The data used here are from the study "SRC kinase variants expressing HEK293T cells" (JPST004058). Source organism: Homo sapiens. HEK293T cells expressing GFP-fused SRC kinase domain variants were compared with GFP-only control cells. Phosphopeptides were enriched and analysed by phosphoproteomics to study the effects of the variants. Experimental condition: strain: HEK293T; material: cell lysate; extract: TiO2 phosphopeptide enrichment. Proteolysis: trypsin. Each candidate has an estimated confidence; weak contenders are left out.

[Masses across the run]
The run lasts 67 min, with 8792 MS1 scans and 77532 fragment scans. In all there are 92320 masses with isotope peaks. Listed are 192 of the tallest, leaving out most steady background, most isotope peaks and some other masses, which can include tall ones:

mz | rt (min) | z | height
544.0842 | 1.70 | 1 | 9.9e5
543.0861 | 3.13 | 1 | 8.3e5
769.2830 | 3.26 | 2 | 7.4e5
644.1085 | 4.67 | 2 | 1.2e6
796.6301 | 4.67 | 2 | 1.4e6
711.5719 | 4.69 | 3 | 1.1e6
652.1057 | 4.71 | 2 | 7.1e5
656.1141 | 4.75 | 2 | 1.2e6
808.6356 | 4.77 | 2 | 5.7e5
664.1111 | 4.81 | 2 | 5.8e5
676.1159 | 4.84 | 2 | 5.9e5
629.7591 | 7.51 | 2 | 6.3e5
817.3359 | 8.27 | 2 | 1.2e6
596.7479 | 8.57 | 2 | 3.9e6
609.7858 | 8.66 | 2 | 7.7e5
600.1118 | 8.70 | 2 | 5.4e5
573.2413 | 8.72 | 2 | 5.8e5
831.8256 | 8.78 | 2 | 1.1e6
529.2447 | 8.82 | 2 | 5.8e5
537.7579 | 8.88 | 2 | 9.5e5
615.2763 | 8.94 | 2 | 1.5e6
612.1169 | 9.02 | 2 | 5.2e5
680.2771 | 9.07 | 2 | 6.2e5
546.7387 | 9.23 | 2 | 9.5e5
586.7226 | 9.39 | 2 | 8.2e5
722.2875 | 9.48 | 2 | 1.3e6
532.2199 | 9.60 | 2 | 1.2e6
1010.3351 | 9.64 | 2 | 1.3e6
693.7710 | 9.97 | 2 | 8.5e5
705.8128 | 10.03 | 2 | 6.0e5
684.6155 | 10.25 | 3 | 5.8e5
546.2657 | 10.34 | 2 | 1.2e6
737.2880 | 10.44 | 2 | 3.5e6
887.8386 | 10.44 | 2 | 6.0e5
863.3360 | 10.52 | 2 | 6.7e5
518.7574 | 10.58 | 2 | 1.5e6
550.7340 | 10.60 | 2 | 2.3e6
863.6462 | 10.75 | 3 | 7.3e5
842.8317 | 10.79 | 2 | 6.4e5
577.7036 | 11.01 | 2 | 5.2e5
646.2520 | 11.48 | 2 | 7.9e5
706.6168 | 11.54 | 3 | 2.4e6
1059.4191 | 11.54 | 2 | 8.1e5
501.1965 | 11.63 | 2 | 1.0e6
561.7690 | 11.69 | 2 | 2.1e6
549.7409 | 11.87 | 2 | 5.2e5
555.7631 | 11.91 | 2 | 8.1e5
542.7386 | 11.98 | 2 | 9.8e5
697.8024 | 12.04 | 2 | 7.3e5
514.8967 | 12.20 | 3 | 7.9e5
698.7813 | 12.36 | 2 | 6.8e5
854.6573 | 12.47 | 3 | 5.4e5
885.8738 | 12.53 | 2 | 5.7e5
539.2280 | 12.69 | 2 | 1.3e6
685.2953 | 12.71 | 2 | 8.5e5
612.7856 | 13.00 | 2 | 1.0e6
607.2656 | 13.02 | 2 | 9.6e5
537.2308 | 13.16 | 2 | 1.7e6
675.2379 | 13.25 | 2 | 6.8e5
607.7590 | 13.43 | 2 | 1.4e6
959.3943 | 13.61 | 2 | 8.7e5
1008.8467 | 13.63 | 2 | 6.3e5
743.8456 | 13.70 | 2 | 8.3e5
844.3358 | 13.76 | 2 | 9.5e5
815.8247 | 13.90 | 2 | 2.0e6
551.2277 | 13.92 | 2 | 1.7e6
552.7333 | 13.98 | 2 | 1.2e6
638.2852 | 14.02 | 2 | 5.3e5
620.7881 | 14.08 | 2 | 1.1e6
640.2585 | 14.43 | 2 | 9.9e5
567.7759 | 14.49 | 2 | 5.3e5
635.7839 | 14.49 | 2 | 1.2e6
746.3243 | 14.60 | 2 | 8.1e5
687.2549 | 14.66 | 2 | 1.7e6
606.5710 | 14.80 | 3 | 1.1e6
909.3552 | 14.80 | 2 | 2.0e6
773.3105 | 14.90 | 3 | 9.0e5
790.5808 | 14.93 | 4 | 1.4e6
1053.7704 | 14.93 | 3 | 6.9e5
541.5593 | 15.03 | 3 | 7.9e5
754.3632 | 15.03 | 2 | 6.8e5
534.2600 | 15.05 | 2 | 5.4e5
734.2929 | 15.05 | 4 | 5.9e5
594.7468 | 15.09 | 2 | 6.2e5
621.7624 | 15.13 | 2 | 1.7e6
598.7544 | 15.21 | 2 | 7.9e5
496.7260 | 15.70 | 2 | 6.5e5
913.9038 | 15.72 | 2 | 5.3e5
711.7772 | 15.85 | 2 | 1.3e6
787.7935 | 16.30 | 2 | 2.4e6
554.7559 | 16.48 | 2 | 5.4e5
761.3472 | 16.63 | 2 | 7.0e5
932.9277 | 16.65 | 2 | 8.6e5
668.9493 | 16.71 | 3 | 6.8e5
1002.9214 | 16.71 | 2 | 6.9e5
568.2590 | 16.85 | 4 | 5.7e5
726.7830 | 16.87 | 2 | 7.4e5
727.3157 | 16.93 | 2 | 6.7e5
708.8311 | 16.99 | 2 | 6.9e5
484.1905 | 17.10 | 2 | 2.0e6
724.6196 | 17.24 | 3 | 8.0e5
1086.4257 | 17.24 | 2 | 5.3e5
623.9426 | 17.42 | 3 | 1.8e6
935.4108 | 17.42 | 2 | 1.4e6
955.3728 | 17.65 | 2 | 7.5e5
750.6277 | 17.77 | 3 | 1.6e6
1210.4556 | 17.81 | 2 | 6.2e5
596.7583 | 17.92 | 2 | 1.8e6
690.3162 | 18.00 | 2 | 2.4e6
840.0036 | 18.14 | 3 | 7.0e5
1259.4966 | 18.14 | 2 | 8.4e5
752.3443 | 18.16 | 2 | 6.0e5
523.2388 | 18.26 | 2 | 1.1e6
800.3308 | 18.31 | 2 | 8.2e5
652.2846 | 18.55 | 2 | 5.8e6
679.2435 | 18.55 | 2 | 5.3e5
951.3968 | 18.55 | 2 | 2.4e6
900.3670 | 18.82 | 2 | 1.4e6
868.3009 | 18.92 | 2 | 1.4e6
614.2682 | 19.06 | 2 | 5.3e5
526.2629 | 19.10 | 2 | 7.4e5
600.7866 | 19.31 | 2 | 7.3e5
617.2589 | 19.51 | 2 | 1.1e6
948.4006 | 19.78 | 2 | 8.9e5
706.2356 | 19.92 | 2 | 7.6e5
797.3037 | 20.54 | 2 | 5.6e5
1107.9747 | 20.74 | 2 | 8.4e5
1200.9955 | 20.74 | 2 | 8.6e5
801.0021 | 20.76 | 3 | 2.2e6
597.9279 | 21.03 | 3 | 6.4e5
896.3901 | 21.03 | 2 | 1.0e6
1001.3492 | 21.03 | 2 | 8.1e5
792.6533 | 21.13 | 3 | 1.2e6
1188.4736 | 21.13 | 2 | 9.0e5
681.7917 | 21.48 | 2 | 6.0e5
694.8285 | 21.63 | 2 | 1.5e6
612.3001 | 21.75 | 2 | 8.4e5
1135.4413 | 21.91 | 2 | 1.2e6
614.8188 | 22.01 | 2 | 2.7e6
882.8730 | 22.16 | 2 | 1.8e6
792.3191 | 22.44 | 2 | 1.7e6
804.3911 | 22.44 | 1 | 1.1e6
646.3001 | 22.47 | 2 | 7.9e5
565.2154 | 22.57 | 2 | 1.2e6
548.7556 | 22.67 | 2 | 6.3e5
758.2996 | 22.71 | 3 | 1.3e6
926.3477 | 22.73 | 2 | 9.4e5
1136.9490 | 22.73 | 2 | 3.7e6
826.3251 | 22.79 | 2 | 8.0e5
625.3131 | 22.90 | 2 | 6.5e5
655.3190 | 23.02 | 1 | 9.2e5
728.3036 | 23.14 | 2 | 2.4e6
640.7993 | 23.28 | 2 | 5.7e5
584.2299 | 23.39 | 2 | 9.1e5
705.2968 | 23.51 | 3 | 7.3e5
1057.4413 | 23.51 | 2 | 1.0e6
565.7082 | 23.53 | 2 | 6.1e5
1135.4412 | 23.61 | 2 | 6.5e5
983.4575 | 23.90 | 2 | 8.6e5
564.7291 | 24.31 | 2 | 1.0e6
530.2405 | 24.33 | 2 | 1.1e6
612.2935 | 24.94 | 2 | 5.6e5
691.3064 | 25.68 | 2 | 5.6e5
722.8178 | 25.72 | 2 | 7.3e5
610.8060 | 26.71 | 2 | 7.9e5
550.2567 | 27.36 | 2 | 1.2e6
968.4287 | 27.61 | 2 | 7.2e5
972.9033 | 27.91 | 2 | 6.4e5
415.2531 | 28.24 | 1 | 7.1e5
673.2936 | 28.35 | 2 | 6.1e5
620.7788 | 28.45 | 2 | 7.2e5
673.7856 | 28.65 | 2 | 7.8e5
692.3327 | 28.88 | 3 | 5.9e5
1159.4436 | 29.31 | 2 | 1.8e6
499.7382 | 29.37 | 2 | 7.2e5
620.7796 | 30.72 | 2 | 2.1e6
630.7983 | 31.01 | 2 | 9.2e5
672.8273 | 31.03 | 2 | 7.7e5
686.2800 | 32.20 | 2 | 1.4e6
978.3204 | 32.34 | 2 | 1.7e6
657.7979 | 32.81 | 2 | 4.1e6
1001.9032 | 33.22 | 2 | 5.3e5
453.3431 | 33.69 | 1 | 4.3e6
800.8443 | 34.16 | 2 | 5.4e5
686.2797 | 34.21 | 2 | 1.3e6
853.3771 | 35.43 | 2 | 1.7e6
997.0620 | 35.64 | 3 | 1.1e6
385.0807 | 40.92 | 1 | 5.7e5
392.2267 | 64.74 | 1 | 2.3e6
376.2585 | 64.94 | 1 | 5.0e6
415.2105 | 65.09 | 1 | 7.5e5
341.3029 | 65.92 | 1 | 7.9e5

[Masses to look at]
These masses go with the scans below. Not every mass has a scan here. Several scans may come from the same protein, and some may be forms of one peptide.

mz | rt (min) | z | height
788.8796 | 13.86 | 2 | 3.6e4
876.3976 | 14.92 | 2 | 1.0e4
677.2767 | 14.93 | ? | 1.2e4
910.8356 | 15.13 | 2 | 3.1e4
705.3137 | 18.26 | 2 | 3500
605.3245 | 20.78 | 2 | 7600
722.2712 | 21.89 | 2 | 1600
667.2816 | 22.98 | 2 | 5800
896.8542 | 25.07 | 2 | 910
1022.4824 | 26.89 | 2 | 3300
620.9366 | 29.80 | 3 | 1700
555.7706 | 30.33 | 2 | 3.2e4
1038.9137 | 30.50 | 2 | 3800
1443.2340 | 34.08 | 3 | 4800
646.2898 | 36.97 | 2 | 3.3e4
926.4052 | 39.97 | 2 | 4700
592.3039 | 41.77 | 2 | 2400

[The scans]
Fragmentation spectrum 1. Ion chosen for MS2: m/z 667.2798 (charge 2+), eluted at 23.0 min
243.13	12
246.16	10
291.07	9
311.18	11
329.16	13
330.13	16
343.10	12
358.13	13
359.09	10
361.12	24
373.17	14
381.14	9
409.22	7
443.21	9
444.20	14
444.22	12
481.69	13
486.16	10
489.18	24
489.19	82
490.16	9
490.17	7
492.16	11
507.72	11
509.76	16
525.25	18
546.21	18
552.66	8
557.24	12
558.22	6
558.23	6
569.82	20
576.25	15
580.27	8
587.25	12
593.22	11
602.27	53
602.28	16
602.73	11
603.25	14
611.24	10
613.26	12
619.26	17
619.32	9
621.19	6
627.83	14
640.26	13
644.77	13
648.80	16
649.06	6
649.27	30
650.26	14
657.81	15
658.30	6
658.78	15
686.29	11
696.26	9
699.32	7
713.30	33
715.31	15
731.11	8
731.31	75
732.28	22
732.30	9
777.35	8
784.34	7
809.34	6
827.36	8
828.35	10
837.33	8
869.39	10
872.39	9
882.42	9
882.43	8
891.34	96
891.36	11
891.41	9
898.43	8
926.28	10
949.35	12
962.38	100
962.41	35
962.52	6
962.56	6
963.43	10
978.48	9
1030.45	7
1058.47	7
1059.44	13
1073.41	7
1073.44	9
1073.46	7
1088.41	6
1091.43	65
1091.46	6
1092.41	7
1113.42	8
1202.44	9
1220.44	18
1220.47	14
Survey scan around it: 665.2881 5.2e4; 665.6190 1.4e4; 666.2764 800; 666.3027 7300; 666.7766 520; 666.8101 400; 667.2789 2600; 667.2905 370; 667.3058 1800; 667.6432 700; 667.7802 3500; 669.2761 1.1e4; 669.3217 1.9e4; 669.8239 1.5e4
Explained peaks: 246.16 y2 +AR, 489.19 y3 +Y[Phospho], 602.27 y4 +I, 731.31 y5 +E, 891.34 y6 +C[Carbamidomethyl], 962.38 y7 +A, 481.69 y7++, 1091.43 y8 +E, 546.21 y8++, 1220.47 y9 +E, 243.13 b2 +IE, 443.21 b4 +EA, 603.25 b5 +C[Carbamidomethyl], 732.28 b6 +E, 1088.41 b8 +IY[Phospho], 713.30 y5-H2O, 1073.41 y8-H2O, 1202.44 y9-H2O, 827.36 b7-H2O, 330.13 int. EEA, 343.10 int. EAC[Carbamidomethyl]-H2O, 361.12 int. EAC[Carbamidomethyl], 486.16 int. EIY[Phospho], 490.16 int. EEAC[Carbamidomethyl]
ID: IEEAC[Carbamidomethyl]EIY[Phospho]AR (prob. 99%)
Source protein: Alpha-soluble NSF attachment protein (NAPA, P54920)

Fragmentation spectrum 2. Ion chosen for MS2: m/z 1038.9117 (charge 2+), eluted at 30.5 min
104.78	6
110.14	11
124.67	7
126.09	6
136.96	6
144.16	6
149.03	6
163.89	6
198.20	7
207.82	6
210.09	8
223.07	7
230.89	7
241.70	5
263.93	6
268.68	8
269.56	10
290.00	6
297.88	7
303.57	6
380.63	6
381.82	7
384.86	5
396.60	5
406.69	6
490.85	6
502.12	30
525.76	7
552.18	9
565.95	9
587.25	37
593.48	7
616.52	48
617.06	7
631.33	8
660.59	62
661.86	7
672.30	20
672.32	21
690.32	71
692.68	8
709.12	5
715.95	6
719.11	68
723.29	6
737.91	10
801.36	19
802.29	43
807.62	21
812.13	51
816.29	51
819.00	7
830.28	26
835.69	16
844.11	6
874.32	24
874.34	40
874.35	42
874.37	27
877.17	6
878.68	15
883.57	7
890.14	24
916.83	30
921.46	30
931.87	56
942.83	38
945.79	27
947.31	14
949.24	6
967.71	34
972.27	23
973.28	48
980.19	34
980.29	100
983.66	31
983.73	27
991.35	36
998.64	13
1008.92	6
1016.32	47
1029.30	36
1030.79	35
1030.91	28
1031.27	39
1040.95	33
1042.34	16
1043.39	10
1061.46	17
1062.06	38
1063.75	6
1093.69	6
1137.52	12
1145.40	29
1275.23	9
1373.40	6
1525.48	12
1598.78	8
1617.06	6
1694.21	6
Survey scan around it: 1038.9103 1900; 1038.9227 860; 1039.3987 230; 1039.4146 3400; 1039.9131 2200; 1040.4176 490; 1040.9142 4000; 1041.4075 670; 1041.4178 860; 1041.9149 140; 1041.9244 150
Explained peaks: 690.32 y6, 1061.46 y9 +ENQ, 874.34 y13++, 587.25 b5, 830.28 b6 +Y[Phospho], 1145.40 b8 +WE, 672.32 y6-H2O, 801.36 y7-NH3
ID: SEIPC[Carbamidomethyl]Y[Phospho]WENQPTGC[Carbamidomethyl]QK (prob. 90%)
Source protein: Zinc finger CCCH domain-containing protein 11A (ZC3H11A, O75152) (or a close relative)

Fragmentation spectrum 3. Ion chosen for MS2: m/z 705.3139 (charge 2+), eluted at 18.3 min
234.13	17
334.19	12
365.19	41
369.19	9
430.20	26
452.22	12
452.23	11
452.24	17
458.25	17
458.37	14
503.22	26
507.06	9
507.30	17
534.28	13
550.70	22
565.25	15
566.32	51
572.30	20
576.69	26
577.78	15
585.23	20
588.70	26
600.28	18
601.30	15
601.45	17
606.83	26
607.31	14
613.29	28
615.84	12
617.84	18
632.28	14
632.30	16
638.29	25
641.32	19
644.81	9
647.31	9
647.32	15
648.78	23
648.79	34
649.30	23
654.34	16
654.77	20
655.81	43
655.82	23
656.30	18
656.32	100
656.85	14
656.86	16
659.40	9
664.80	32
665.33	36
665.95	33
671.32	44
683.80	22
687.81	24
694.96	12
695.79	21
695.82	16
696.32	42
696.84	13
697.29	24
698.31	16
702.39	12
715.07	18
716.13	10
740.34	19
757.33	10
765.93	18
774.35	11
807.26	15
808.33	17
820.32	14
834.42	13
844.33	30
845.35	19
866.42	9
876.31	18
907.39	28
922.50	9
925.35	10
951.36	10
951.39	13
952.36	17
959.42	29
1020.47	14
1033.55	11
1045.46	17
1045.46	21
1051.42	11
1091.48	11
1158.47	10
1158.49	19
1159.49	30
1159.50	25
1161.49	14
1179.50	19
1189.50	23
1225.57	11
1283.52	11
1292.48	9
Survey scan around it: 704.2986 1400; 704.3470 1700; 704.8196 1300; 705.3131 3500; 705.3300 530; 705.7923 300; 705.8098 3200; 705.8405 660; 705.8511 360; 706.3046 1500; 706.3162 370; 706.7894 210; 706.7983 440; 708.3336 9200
Explained peaks: 503.22 y3 +IY[Phospho]K, 671.32 y5 +PA, 952.36 y7 +NS[Phospho], 1051.42 y8 +V, 458.25 b4, 572.30 b5 +N, 907.39 b8 +S[Phospho]PA, 1020.47 b9 +I, 740.34 y6-H3PO4, 820.32 y6-H2O, 641.32 b6-H3PO4, 922.50 b9-H3PO4, 656.32 precursor-H3PO4++
ID: KETVNS[Phospho]PAIY[Phospho]K (prob. 99%)
Source protein: Probable U3 small nucleolar RNA-associated protein 11 (UTP11, Q9Y3A2)

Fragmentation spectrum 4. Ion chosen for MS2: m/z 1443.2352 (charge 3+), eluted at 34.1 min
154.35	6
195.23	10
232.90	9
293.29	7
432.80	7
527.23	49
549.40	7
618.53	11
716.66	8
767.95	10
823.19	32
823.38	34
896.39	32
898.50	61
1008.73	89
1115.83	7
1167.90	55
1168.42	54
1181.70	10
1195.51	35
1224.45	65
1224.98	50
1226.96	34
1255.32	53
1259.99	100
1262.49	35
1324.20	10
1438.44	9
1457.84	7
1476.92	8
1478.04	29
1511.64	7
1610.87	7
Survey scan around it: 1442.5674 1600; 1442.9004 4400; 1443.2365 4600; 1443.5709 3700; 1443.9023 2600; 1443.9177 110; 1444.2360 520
Explained peaks: no assignments
ID: no confident match

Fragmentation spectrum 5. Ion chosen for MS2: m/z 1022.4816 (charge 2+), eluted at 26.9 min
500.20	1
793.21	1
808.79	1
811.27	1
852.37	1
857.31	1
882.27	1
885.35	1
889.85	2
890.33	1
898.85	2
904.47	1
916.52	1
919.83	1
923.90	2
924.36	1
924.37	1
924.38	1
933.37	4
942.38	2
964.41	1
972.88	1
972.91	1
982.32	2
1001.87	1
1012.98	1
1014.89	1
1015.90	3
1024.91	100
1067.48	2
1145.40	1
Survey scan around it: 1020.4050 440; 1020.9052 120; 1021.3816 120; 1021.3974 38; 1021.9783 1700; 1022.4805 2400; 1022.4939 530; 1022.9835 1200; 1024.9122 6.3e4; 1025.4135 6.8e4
Explained peaks: 500.20 b5, 1012.98 precursor-H2O++
ID: EEGSPYWSRVS[Phospho]RAPITK isolated at M+1 (prob. 15%); or EEGS[Phospho]PYWSRVSRAPITK isolated at M+1 (prob. 15%); or EEGSPYWS[Phospho]RVSRAPITK isolated at M+1 (prob. 15%); or EEGSPY[Phospho]WSRVSRAPITK isolated at M+1 (prob. 10%)
Too few site-determining ions to place the modification firmly.
Source protein: Titin (TTN, Q8WZ42), if the peptide is right

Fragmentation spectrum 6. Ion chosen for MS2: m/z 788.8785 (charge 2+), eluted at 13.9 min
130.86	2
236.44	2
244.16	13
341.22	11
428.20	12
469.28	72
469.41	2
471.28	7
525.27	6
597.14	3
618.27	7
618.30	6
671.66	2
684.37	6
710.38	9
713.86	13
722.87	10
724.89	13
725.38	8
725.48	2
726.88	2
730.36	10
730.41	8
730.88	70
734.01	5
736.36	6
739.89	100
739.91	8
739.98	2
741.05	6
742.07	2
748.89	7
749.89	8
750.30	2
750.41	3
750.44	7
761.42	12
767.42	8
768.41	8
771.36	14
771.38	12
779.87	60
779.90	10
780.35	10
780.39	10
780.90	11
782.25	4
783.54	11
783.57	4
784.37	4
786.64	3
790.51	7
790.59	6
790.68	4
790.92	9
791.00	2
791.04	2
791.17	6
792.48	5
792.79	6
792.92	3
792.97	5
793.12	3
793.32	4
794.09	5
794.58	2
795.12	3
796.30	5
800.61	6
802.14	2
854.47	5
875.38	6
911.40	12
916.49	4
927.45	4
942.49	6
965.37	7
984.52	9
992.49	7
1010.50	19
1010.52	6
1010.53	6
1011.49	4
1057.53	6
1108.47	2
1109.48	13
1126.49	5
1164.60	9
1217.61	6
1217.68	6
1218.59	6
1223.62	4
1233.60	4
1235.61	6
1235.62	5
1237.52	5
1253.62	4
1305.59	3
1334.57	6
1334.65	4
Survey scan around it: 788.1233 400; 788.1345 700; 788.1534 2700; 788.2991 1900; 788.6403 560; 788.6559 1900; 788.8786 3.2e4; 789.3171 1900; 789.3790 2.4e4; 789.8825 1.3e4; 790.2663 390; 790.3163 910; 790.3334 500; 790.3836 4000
Explained peaks: 469.28 y4, 911.40 y8, 767.42 b7, 1108.47 b10 +SSS[Phospho], 618.27 y5-H2O, 793.32 y7-NH3, 927.45 y9-H3PO4, 1010.50 b10-H3PO4, 1235.61 b12-H3PO4, 739.89 precursor-H3PO4++, 779.87 precursor-H2O++, 780.35 precursor-NH3++
ID: RALPNNTSSS[Phospho]PQPK (prob. 55%); or RALPNNTS[Phospho]SSPQPK (prob. 15%); or RALPNNTSS[Phospho]SPQPK (prob. 10%)
Too few site-determining ions to place the modification firmly.
Source protein: Cellular tumor antigen p53 (TP53, P04637)

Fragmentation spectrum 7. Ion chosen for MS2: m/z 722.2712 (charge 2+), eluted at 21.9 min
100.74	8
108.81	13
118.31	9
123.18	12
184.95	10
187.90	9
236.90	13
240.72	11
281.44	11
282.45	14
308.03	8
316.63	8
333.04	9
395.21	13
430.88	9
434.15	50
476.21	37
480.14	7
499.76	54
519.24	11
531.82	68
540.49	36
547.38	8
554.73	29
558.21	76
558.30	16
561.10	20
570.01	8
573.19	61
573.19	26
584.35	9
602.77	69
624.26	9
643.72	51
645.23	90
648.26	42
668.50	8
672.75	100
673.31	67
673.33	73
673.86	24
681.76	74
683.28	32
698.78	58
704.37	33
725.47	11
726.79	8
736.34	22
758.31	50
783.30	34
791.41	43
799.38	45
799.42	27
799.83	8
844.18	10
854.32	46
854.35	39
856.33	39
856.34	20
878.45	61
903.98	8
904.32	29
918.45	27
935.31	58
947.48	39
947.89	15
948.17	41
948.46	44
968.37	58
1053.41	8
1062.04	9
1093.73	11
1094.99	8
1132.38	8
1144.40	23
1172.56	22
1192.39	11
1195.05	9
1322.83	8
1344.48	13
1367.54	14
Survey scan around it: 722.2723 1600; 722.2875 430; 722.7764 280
Explained peaks: 783.30 y5, 854.32 y6 +A, 968.37 y7 +N, 558.21 y8++ +M[Oxidation], 1344.48 y11 +GDG, 672.75 y11++, 573.19 b6-NH3
ID: VGDGM[Oxidation]NAYMAY[Phospho]R (prob. 45%); or VGDGM[Oxidation]NAY[Phospho]MAYR (prob. 40%)
Too few site-determining ions to place the modification firmly.
Source protein: Sorting nexin-2 (SNX2, O60749)

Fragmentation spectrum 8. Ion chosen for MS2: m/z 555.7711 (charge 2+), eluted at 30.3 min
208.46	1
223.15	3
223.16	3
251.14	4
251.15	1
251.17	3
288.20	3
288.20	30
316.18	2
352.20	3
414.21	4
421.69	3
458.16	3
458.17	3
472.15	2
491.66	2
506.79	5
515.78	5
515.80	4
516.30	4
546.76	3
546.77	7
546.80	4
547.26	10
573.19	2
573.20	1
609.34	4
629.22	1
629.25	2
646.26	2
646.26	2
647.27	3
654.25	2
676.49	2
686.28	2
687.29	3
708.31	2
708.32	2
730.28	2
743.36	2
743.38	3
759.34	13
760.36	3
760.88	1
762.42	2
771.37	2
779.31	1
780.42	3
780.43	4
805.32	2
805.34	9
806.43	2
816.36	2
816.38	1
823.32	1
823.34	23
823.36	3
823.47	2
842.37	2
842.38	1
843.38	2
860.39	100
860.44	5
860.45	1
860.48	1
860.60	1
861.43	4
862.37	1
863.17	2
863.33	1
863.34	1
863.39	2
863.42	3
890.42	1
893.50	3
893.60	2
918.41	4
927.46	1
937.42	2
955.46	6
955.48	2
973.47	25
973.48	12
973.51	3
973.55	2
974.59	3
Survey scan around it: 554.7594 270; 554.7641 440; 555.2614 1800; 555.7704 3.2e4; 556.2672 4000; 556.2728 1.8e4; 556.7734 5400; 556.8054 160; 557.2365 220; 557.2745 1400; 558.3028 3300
Explained peaks: 288.20 y2 +IR, 646.26 y4 +Y[Phospho]D, 759.34 y5 +L, 860.39 y6 +T, 973.47 y7 +I, 251.15 b2 +HI, 352.20 b3 +T, 708.32 b5 +LY[Phospho], 823.34 b6 +D, 842.38 y6-H2O, 421.69 y6-H2O++, 955.46 y7-H2O, 805.32 b6-H2O, 918.41 b7-H2O, 223.16 a2, 506.79 precursor-H3PO4++, 546.77 precursor-H2O++, 547.26 precursor-NH3++, 458.17 int. TLY[Phospho], 472.15 int. LY[Phospho]D, 573.20 int. TLY[Phospho]D
ID: HITLY[Phospho]DIR (prob. 99%)
Source protein: Transcription elongation factor SPT6 (SUPT6H, Q7KZ85)

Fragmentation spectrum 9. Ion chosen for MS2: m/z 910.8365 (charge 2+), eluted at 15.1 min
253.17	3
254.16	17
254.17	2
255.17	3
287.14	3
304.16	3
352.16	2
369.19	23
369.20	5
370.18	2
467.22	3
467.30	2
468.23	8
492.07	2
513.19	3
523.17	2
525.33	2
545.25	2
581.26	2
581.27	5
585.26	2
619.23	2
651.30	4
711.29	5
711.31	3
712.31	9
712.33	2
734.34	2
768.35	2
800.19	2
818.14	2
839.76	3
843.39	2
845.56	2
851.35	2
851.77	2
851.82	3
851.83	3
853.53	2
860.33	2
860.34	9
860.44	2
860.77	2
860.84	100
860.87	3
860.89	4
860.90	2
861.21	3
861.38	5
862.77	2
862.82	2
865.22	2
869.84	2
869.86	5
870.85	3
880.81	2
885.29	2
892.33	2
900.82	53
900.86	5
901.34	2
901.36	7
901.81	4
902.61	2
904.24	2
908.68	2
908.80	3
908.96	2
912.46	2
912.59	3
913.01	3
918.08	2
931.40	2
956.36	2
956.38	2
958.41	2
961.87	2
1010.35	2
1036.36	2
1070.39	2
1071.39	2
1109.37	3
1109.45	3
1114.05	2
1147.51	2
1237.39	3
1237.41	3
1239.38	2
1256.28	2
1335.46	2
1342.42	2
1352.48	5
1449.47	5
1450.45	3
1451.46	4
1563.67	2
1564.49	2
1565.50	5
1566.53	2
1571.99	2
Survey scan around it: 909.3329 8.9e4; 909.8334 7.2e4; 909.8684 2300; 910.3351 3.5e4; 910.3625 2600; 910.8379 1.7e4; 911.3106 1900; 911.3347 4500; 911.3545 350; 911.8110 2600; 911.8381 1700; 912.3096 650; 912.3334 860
Explained peaks: 304.16 y2 +ER, 712.31 y6, 1109.45 y9 +SM[Oxidation]Y, 1109.37 b9, 287.14 y2-NH3, 901.81 precursor-H2O++
ID: MTQS[Phospho]PSSM[Oxidation]YAS[Phospho]LGER (prob. 50%)

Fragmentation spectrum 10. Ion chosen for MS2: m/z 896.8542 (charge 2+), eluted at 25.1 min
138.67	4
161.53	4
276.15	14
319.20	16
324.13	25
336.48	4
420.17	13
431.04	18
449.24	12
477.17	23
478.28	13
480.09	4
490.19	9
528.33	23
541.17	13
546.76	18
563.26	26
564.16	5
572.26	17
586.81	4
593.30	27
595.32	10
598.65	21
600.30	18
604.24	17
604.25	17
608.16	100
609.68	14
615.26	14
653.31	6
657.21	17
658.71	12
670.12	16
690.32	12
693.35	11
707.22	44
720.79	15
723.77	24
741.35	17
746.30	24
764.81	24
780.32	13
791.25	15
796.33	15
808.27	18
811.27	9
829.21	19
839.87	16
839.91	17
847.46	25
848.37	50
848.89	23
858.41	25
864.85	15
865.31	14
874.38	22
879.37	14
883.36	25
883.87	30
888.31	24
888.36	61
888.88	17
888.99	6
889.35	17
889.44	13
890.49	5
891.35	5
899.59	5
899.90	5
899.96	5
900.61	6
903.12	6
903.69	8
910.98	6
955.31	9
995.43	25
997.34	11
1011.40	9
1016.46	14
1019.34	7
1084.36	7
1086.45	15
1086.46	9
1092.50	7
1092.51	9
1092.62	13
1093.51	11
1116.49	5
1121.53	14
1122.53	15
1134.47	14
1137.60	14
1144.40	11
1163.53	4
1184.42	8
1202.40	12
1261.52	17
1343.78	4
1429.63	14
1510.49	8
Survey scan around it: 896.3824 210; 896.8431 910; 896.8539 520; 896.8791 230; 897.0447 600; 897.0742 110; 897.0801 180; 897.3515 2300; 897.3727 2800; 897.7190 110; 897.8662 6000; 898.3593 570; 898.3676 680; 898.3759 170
Explained peaks: 319.20 y3 +ATK, 563.26 y5 +DE, 1086.46 y10, 608.16 b4, 707.22 b5 +V, 808.27 b6 +T, 955.31 b7 +M[Oxidation], 1121.53 y11-CH4SO
ID: C[Carbamidomethyl]Y[Phospho]GFVTM[Oxidation]STSDEATK (prob. 90%)
Source protein: Scaffold attachment factor B2 (SAFB2, Q14151)

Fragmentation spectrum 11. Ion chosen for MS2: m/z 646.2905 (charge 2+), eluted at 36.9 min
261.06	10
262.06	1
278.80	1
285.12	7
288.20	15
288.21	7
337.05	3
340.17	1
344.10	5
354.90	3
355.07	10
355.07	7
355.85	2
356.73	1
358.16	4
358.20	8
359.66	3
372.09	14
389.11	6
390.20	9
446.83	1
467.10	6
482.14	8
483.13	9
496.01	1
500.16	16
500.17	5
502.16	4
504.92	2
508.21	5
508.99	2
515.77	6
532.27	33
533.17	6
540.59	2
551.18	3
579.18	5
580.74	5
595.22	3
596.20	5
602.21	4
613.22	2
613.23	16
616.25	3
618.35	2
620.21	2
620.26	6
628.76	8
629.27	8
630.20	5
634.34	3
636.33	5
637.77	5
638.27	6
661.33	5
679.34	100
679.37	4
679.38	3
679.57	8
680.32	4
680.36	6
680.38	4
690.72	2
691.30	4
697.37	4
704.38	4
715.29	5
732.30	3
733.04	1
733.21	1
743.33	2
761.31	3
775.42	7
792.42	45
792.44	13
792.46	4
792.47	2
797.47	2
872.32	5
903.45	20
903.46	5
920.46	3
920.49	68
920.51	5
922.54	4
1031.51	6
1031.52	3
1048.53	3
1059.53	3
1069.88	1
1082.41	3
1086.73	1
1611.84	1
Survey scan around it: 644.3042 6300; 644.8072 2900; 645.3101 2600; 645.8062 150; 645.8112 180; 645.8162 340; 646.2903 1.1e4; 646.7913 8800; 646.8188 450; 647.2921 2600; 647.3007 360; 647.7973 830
Explained peaks: 288.20 y2 +IR, 532.27 y4 +ED, 679.34 y5 +F, 340.17 y5++, 792.42 y6 +L, 920.49 y7 +Q, 1048.53 y8 +Q, 372.09 b2 +Y[Phospho]Q, 500.16 b3 +Q, 613.23 b4 +L, 661.33 y5-H2O, 903.46 y7-NH3, 1031.52 y8-NH3, 515.77 y8-H2O++, 355.07 b2-NH3, 482.14 b3-H2O, 483.13 b3-NH3, 595.22 b4-H2O, 596.20 b4-NH3, 872.32 b6-NH3, 344.10 a2, 637.77 precursor-NH3++, 390.20 int. LFE, 638.27 precursor-NH3++ iso1
ID: Y[Phospho]QQLFEDIR (prob. 99%)
Source protein: DNA replication licensing factor MCM4 (MCM4, P33991)

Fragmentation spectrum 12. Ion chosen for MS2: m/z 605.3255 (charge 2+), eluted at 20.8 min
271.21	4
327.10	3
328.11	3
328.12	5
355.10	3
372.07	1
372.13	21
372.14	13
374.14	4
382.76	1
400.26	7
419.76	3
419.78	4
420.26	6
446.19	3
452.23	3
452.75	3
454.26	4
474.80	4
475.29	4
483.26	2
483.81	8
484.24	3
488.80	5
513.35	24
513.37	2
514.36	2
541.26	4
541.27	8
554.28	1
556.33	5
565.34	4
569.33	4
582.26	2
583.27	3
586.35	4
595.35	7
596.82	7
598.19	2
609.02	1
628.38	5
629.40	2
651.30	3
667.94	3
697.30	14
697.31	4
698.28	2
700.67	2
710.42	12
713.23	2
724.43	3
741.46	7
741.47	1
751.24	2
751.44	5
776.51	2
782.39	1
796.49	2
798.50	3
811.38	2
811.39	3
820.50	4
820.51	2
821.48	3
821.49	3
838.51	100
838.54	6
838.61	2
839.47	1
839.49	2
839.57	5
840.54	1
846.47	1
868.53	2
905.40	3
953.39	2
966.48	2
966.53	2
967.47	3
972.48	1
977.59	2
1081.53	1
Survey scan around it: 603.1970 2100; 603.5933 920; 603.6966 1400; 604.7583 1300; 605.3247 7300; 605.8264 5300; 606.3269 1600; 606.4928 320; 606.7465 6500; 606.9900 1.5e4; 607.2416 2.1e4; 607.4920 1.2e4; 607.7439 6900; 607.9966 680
Explained peaks: 400.26 y3 +RPK, 513.35 y4 +L, 628.38 y5 +D, 741.46 y6 +L, 838.51 y7 +P, 419.76 y7++, 483.81 y8++ +K, 372.14 b2 +Y[Phospho]K, 582.26 b4 +PL, 697.30 b5 +D, 966.48 b7 +LR, 724.43 y6-NH3, 820.50 y7-H2O, 821.49 y7-NH3, 474.80 y8-H2O++, 475.29 y8-NH3++, 355.10 b2-NH3, 554.28 a4, 556.33 precursor-H3PO4++, 596.82 precursor-NH3++
ID: Y[Phospho]KPLDLRPK (prob. 99%)
Source protein: Large ribosomal subunit protein uL29 (RPL35, P42766)

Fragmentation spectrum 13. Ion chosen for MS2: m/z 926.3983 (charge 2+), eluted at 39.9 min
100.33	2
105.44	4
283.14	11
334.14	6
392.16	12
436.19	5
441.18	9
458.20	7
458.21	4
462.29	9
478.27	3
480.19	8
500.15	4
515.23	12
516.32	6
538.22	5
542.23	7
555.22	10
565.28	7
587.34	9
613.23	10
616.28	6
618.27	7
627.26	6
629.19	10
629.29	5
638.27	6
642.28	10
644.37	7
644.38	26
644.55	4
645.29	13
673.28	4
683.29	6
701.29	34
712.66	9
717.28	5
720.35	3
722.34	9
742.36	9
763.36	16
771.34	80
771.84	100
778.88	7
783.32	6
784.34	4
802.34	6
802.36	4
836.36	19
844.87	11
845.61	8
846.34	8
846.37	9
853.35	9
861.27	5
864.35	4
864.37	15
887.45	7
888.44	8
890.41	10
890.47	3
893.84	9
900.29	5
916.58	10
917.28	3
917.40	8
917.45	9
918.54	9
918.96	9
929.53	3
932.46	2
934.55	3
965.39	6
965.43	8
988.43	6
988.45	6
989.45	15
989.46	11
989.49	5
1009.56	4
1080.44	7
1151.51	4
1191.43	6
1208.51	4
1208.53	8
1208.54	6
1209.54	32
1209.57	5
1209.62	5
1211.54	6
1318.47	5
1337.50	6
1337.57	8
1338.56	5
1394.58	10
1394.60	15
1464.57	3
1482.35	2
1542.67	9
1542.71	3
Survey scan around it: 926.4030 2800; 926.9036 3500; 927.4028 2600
Explained peaks: 516.32 y4, 587.34 y5 +A, 644.38 y6 +G, 988.45 y8 +TY[Phospho], 1151.51 y9 +Y, 1208.53 y10 +G, 1337.57 y11 +E, 1394.60 y12 +G, 771.34 y13++ +F, 844.87 y14++ +F, 458.21 b3 +YFF, 515.23 b4 +G, 701.29 b6 +EG, 864.35 b7 +Y, 965.39 b8 +T, 1464.57 b12, 836.36 y14-NH3++, 683.29 b6-H2O, 846.34 b7-H2O, 1318.47 b11-H2O, 283.14 a2, 917.40 precursor-H2O++, 771.84 y13++ iso1
ID: YFFGEGYTY[Phospho]GAQLQK (prob. 95%)
Source protein: RNA demethylase ALKBH5 (ALKBH5, Q6P6C2)

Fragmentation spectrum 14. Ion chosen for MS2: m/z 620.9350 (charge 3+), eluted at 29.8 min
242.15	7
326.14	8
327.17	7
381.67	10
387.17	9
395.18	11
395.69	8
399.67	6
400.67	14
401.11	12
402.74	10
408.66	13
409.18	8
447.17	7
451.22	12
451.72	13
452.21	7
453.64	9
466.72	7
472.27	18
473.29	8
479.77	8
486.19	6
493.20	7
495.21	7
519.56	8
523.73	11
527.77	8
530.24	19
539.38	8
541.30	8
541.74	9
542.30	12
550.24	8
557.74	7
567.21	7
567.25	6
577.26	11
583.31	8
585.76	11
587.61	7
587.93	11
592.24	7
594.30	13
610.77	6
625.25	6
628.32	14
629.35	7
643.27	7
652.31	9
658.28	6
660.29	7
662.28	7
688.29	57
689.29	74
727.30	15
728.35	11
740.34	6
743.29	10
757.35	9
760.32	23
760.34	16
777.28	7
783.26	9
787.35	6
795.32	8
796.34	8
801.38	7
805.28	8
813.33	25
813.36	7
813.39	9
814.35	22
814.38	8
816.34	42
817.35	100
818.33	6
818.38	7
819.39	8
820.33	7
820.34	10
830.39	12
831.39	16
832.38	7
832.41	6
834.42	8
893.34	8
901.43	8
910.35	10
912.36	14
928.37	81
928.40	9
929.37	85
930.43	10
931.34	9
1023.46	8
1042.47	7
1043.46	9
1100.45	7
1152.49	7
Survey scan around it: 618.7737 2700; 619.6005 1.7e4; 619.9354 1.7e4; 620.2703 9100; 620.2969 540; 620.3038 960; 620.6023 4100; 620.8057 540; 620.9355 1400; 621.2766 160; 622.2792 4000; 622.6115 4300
Explained peaks: no assignments
ID: unknown

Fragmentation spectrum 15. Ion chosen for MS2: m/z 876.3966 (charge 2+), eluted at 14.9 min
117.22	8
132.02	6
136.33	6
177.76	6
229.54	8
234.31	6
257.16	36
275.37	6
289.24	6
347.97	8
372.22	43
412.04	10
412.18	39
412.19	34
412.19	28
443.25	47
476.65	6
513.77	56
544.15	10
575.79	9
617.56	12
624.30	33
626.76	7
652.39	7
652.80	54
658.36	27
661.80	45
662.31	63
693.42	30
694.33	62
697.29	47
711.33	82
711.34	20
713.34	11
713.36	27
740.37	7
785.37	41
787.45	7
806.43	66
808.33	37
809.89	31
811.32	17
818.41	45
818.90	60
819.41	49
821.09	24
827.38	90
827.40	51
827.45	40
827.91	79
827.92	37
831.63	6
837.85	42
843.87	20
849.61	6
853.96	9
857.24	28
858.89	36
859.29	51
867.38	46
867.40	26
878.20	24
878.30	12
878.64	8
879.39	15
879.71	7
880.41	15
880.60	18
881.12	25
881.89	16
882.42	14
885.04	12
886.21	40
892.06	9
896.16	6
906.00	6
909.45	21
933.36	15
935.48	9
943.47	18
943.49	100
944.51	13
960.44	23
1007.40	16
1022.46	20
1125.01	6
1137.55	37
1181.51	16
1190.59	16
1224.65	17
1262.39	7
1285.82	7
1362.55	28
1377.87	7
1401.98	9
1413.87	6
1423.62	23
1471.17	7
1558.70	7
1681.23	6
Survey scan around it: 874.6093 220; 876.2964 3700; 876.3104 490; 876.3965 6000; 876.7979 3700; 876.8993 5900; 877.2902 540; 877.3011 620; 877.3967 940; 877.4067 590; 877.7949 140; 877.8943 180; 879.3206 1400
Explained peaks: 372.22 y3 +PQK, 443.25 y4 +A, 658.36 y6 +SQ, 943.49 y9 +PTS, 1007.40 b10, 257.16 y2-H2O, 513.77 y10-H2O++, 412.19 b5-H3PO4, 711.33 b8-H3PO4, 909.45 b10-H3PO4, 1362.55 b14-H2O, 827.40 precursor-H3PO4++, 867.38 precursor-H2O++, 827.91 precursor-H3PO4++ iso1
ID: S[Phospho]PGSTPTTPTSSQAPQK (prob. 80%)
Source protein: Nuclear pore complex protein Nup214 (NUP214, P35658), if the peptide is right

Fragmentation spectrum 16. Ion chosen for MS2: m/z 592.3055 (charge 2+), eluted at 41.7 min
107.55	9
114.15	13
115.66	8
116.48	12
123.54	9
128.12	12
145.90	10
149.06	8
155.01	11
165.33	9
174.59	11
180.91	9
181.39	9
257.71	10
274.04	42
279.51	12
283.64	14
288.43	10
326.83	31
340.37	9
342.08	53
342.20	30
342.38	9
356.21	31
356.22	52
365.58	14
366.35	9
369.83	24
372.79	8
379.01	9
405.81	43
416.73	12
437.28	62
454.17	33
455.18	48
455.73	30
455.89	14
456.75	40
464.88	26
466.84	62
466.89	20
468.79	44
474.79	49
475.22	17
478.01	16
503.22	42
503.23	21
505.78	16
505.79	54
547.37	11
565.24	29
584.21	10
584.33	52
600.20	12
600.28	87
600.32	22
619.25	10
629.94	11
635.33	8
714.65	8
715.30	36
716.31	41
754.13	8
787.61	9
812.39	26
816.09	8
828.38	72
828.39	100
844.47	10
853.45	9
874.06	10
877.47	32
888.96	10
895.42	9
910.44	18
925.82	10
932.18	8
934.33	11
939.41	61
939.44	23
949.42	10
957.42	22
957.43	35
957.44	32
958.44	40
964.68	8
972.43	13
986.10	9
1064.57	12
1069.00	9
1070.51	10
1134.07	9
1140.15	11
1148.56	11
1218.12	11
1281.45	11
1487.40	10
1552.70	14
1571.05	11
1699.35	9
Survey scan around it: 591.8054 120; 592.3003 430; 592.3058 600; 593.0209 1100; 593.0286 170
Explained peaks: 503.23 y3 +Y[Phospho]LK, 600.28 y4 +P, 715.30 y5 +D, 828.39 y6 +I, 957.43 y7 +E, 1070.51 y8 +L, 356.22 b3 +LLE, 584.33 b5 +ID, 939.41 y7-H2O, 454.17 int. PY[Phospho]L, 958.44 y7 iso1
ID: LLEIDPY[Phospho]LK (prob. 99%)
Source protein: 1,4-alpha-glucan-branching enzyme (GBE1, Q04446)

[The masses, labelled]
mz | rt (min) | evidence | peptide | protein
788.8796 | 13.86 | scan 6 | RALPNNTSSS[Phospho]PQPK (site uncertain) | TP53
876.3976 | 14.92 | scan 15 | S[Phospho]PGSTPTTPTSSQAPQK (uncertain) | NUP214, if the peptide is right
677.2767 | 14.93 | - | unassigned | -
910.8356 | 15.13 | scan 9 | MTQS[Phospho]PSSM[Oxidation]YAS[Phospho]LGER (only a guess) | -
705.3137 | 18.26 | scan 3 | KETVNS[Phospho]PAIY[Phospho]K | UTP11
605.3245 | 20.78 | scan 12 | Y[Phospho]KPLDLRPK | RPL35
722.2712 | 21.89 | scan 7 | VGDGM[Oxidation]NAYMAY[Phospho]R (site uncertain) | SNX2
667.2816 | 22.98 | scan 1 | IEEAC[Carbamidomethyl]EIY[Phospho]AR | NAPA
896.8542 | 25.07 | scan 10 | C[Carbamidomethyl]Y[Phospho]GFVTM[Oxidation]STSDEATK | SAFB2
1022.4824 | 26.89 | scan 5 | EEGSPYWSRVS[Phospho]RAPITK isolated at M+1 (only a guess) | TTN, if the peptide is right
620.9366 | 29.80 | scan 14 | unassigned | -
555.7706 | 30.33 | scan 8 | HITLY[Phospho]DIR | SUPT6H
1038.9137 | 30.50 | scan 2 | SEIPC[Carbamidomethyl]Y[Phospho]WENQPTGC[Carbamidomethyl]QK | ZC3H11A (or a close relative)
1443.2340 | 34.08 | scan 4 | unassigned | -
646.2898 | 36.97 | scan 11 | Y[Phospho]QQLFEDIR | MCM4
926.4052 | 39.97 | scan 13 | YFFGEGYTY[Phospho]GAQLQK | ALKBH5
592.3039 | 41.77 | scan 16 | LLEIDPY[Phospho]LK | GBE1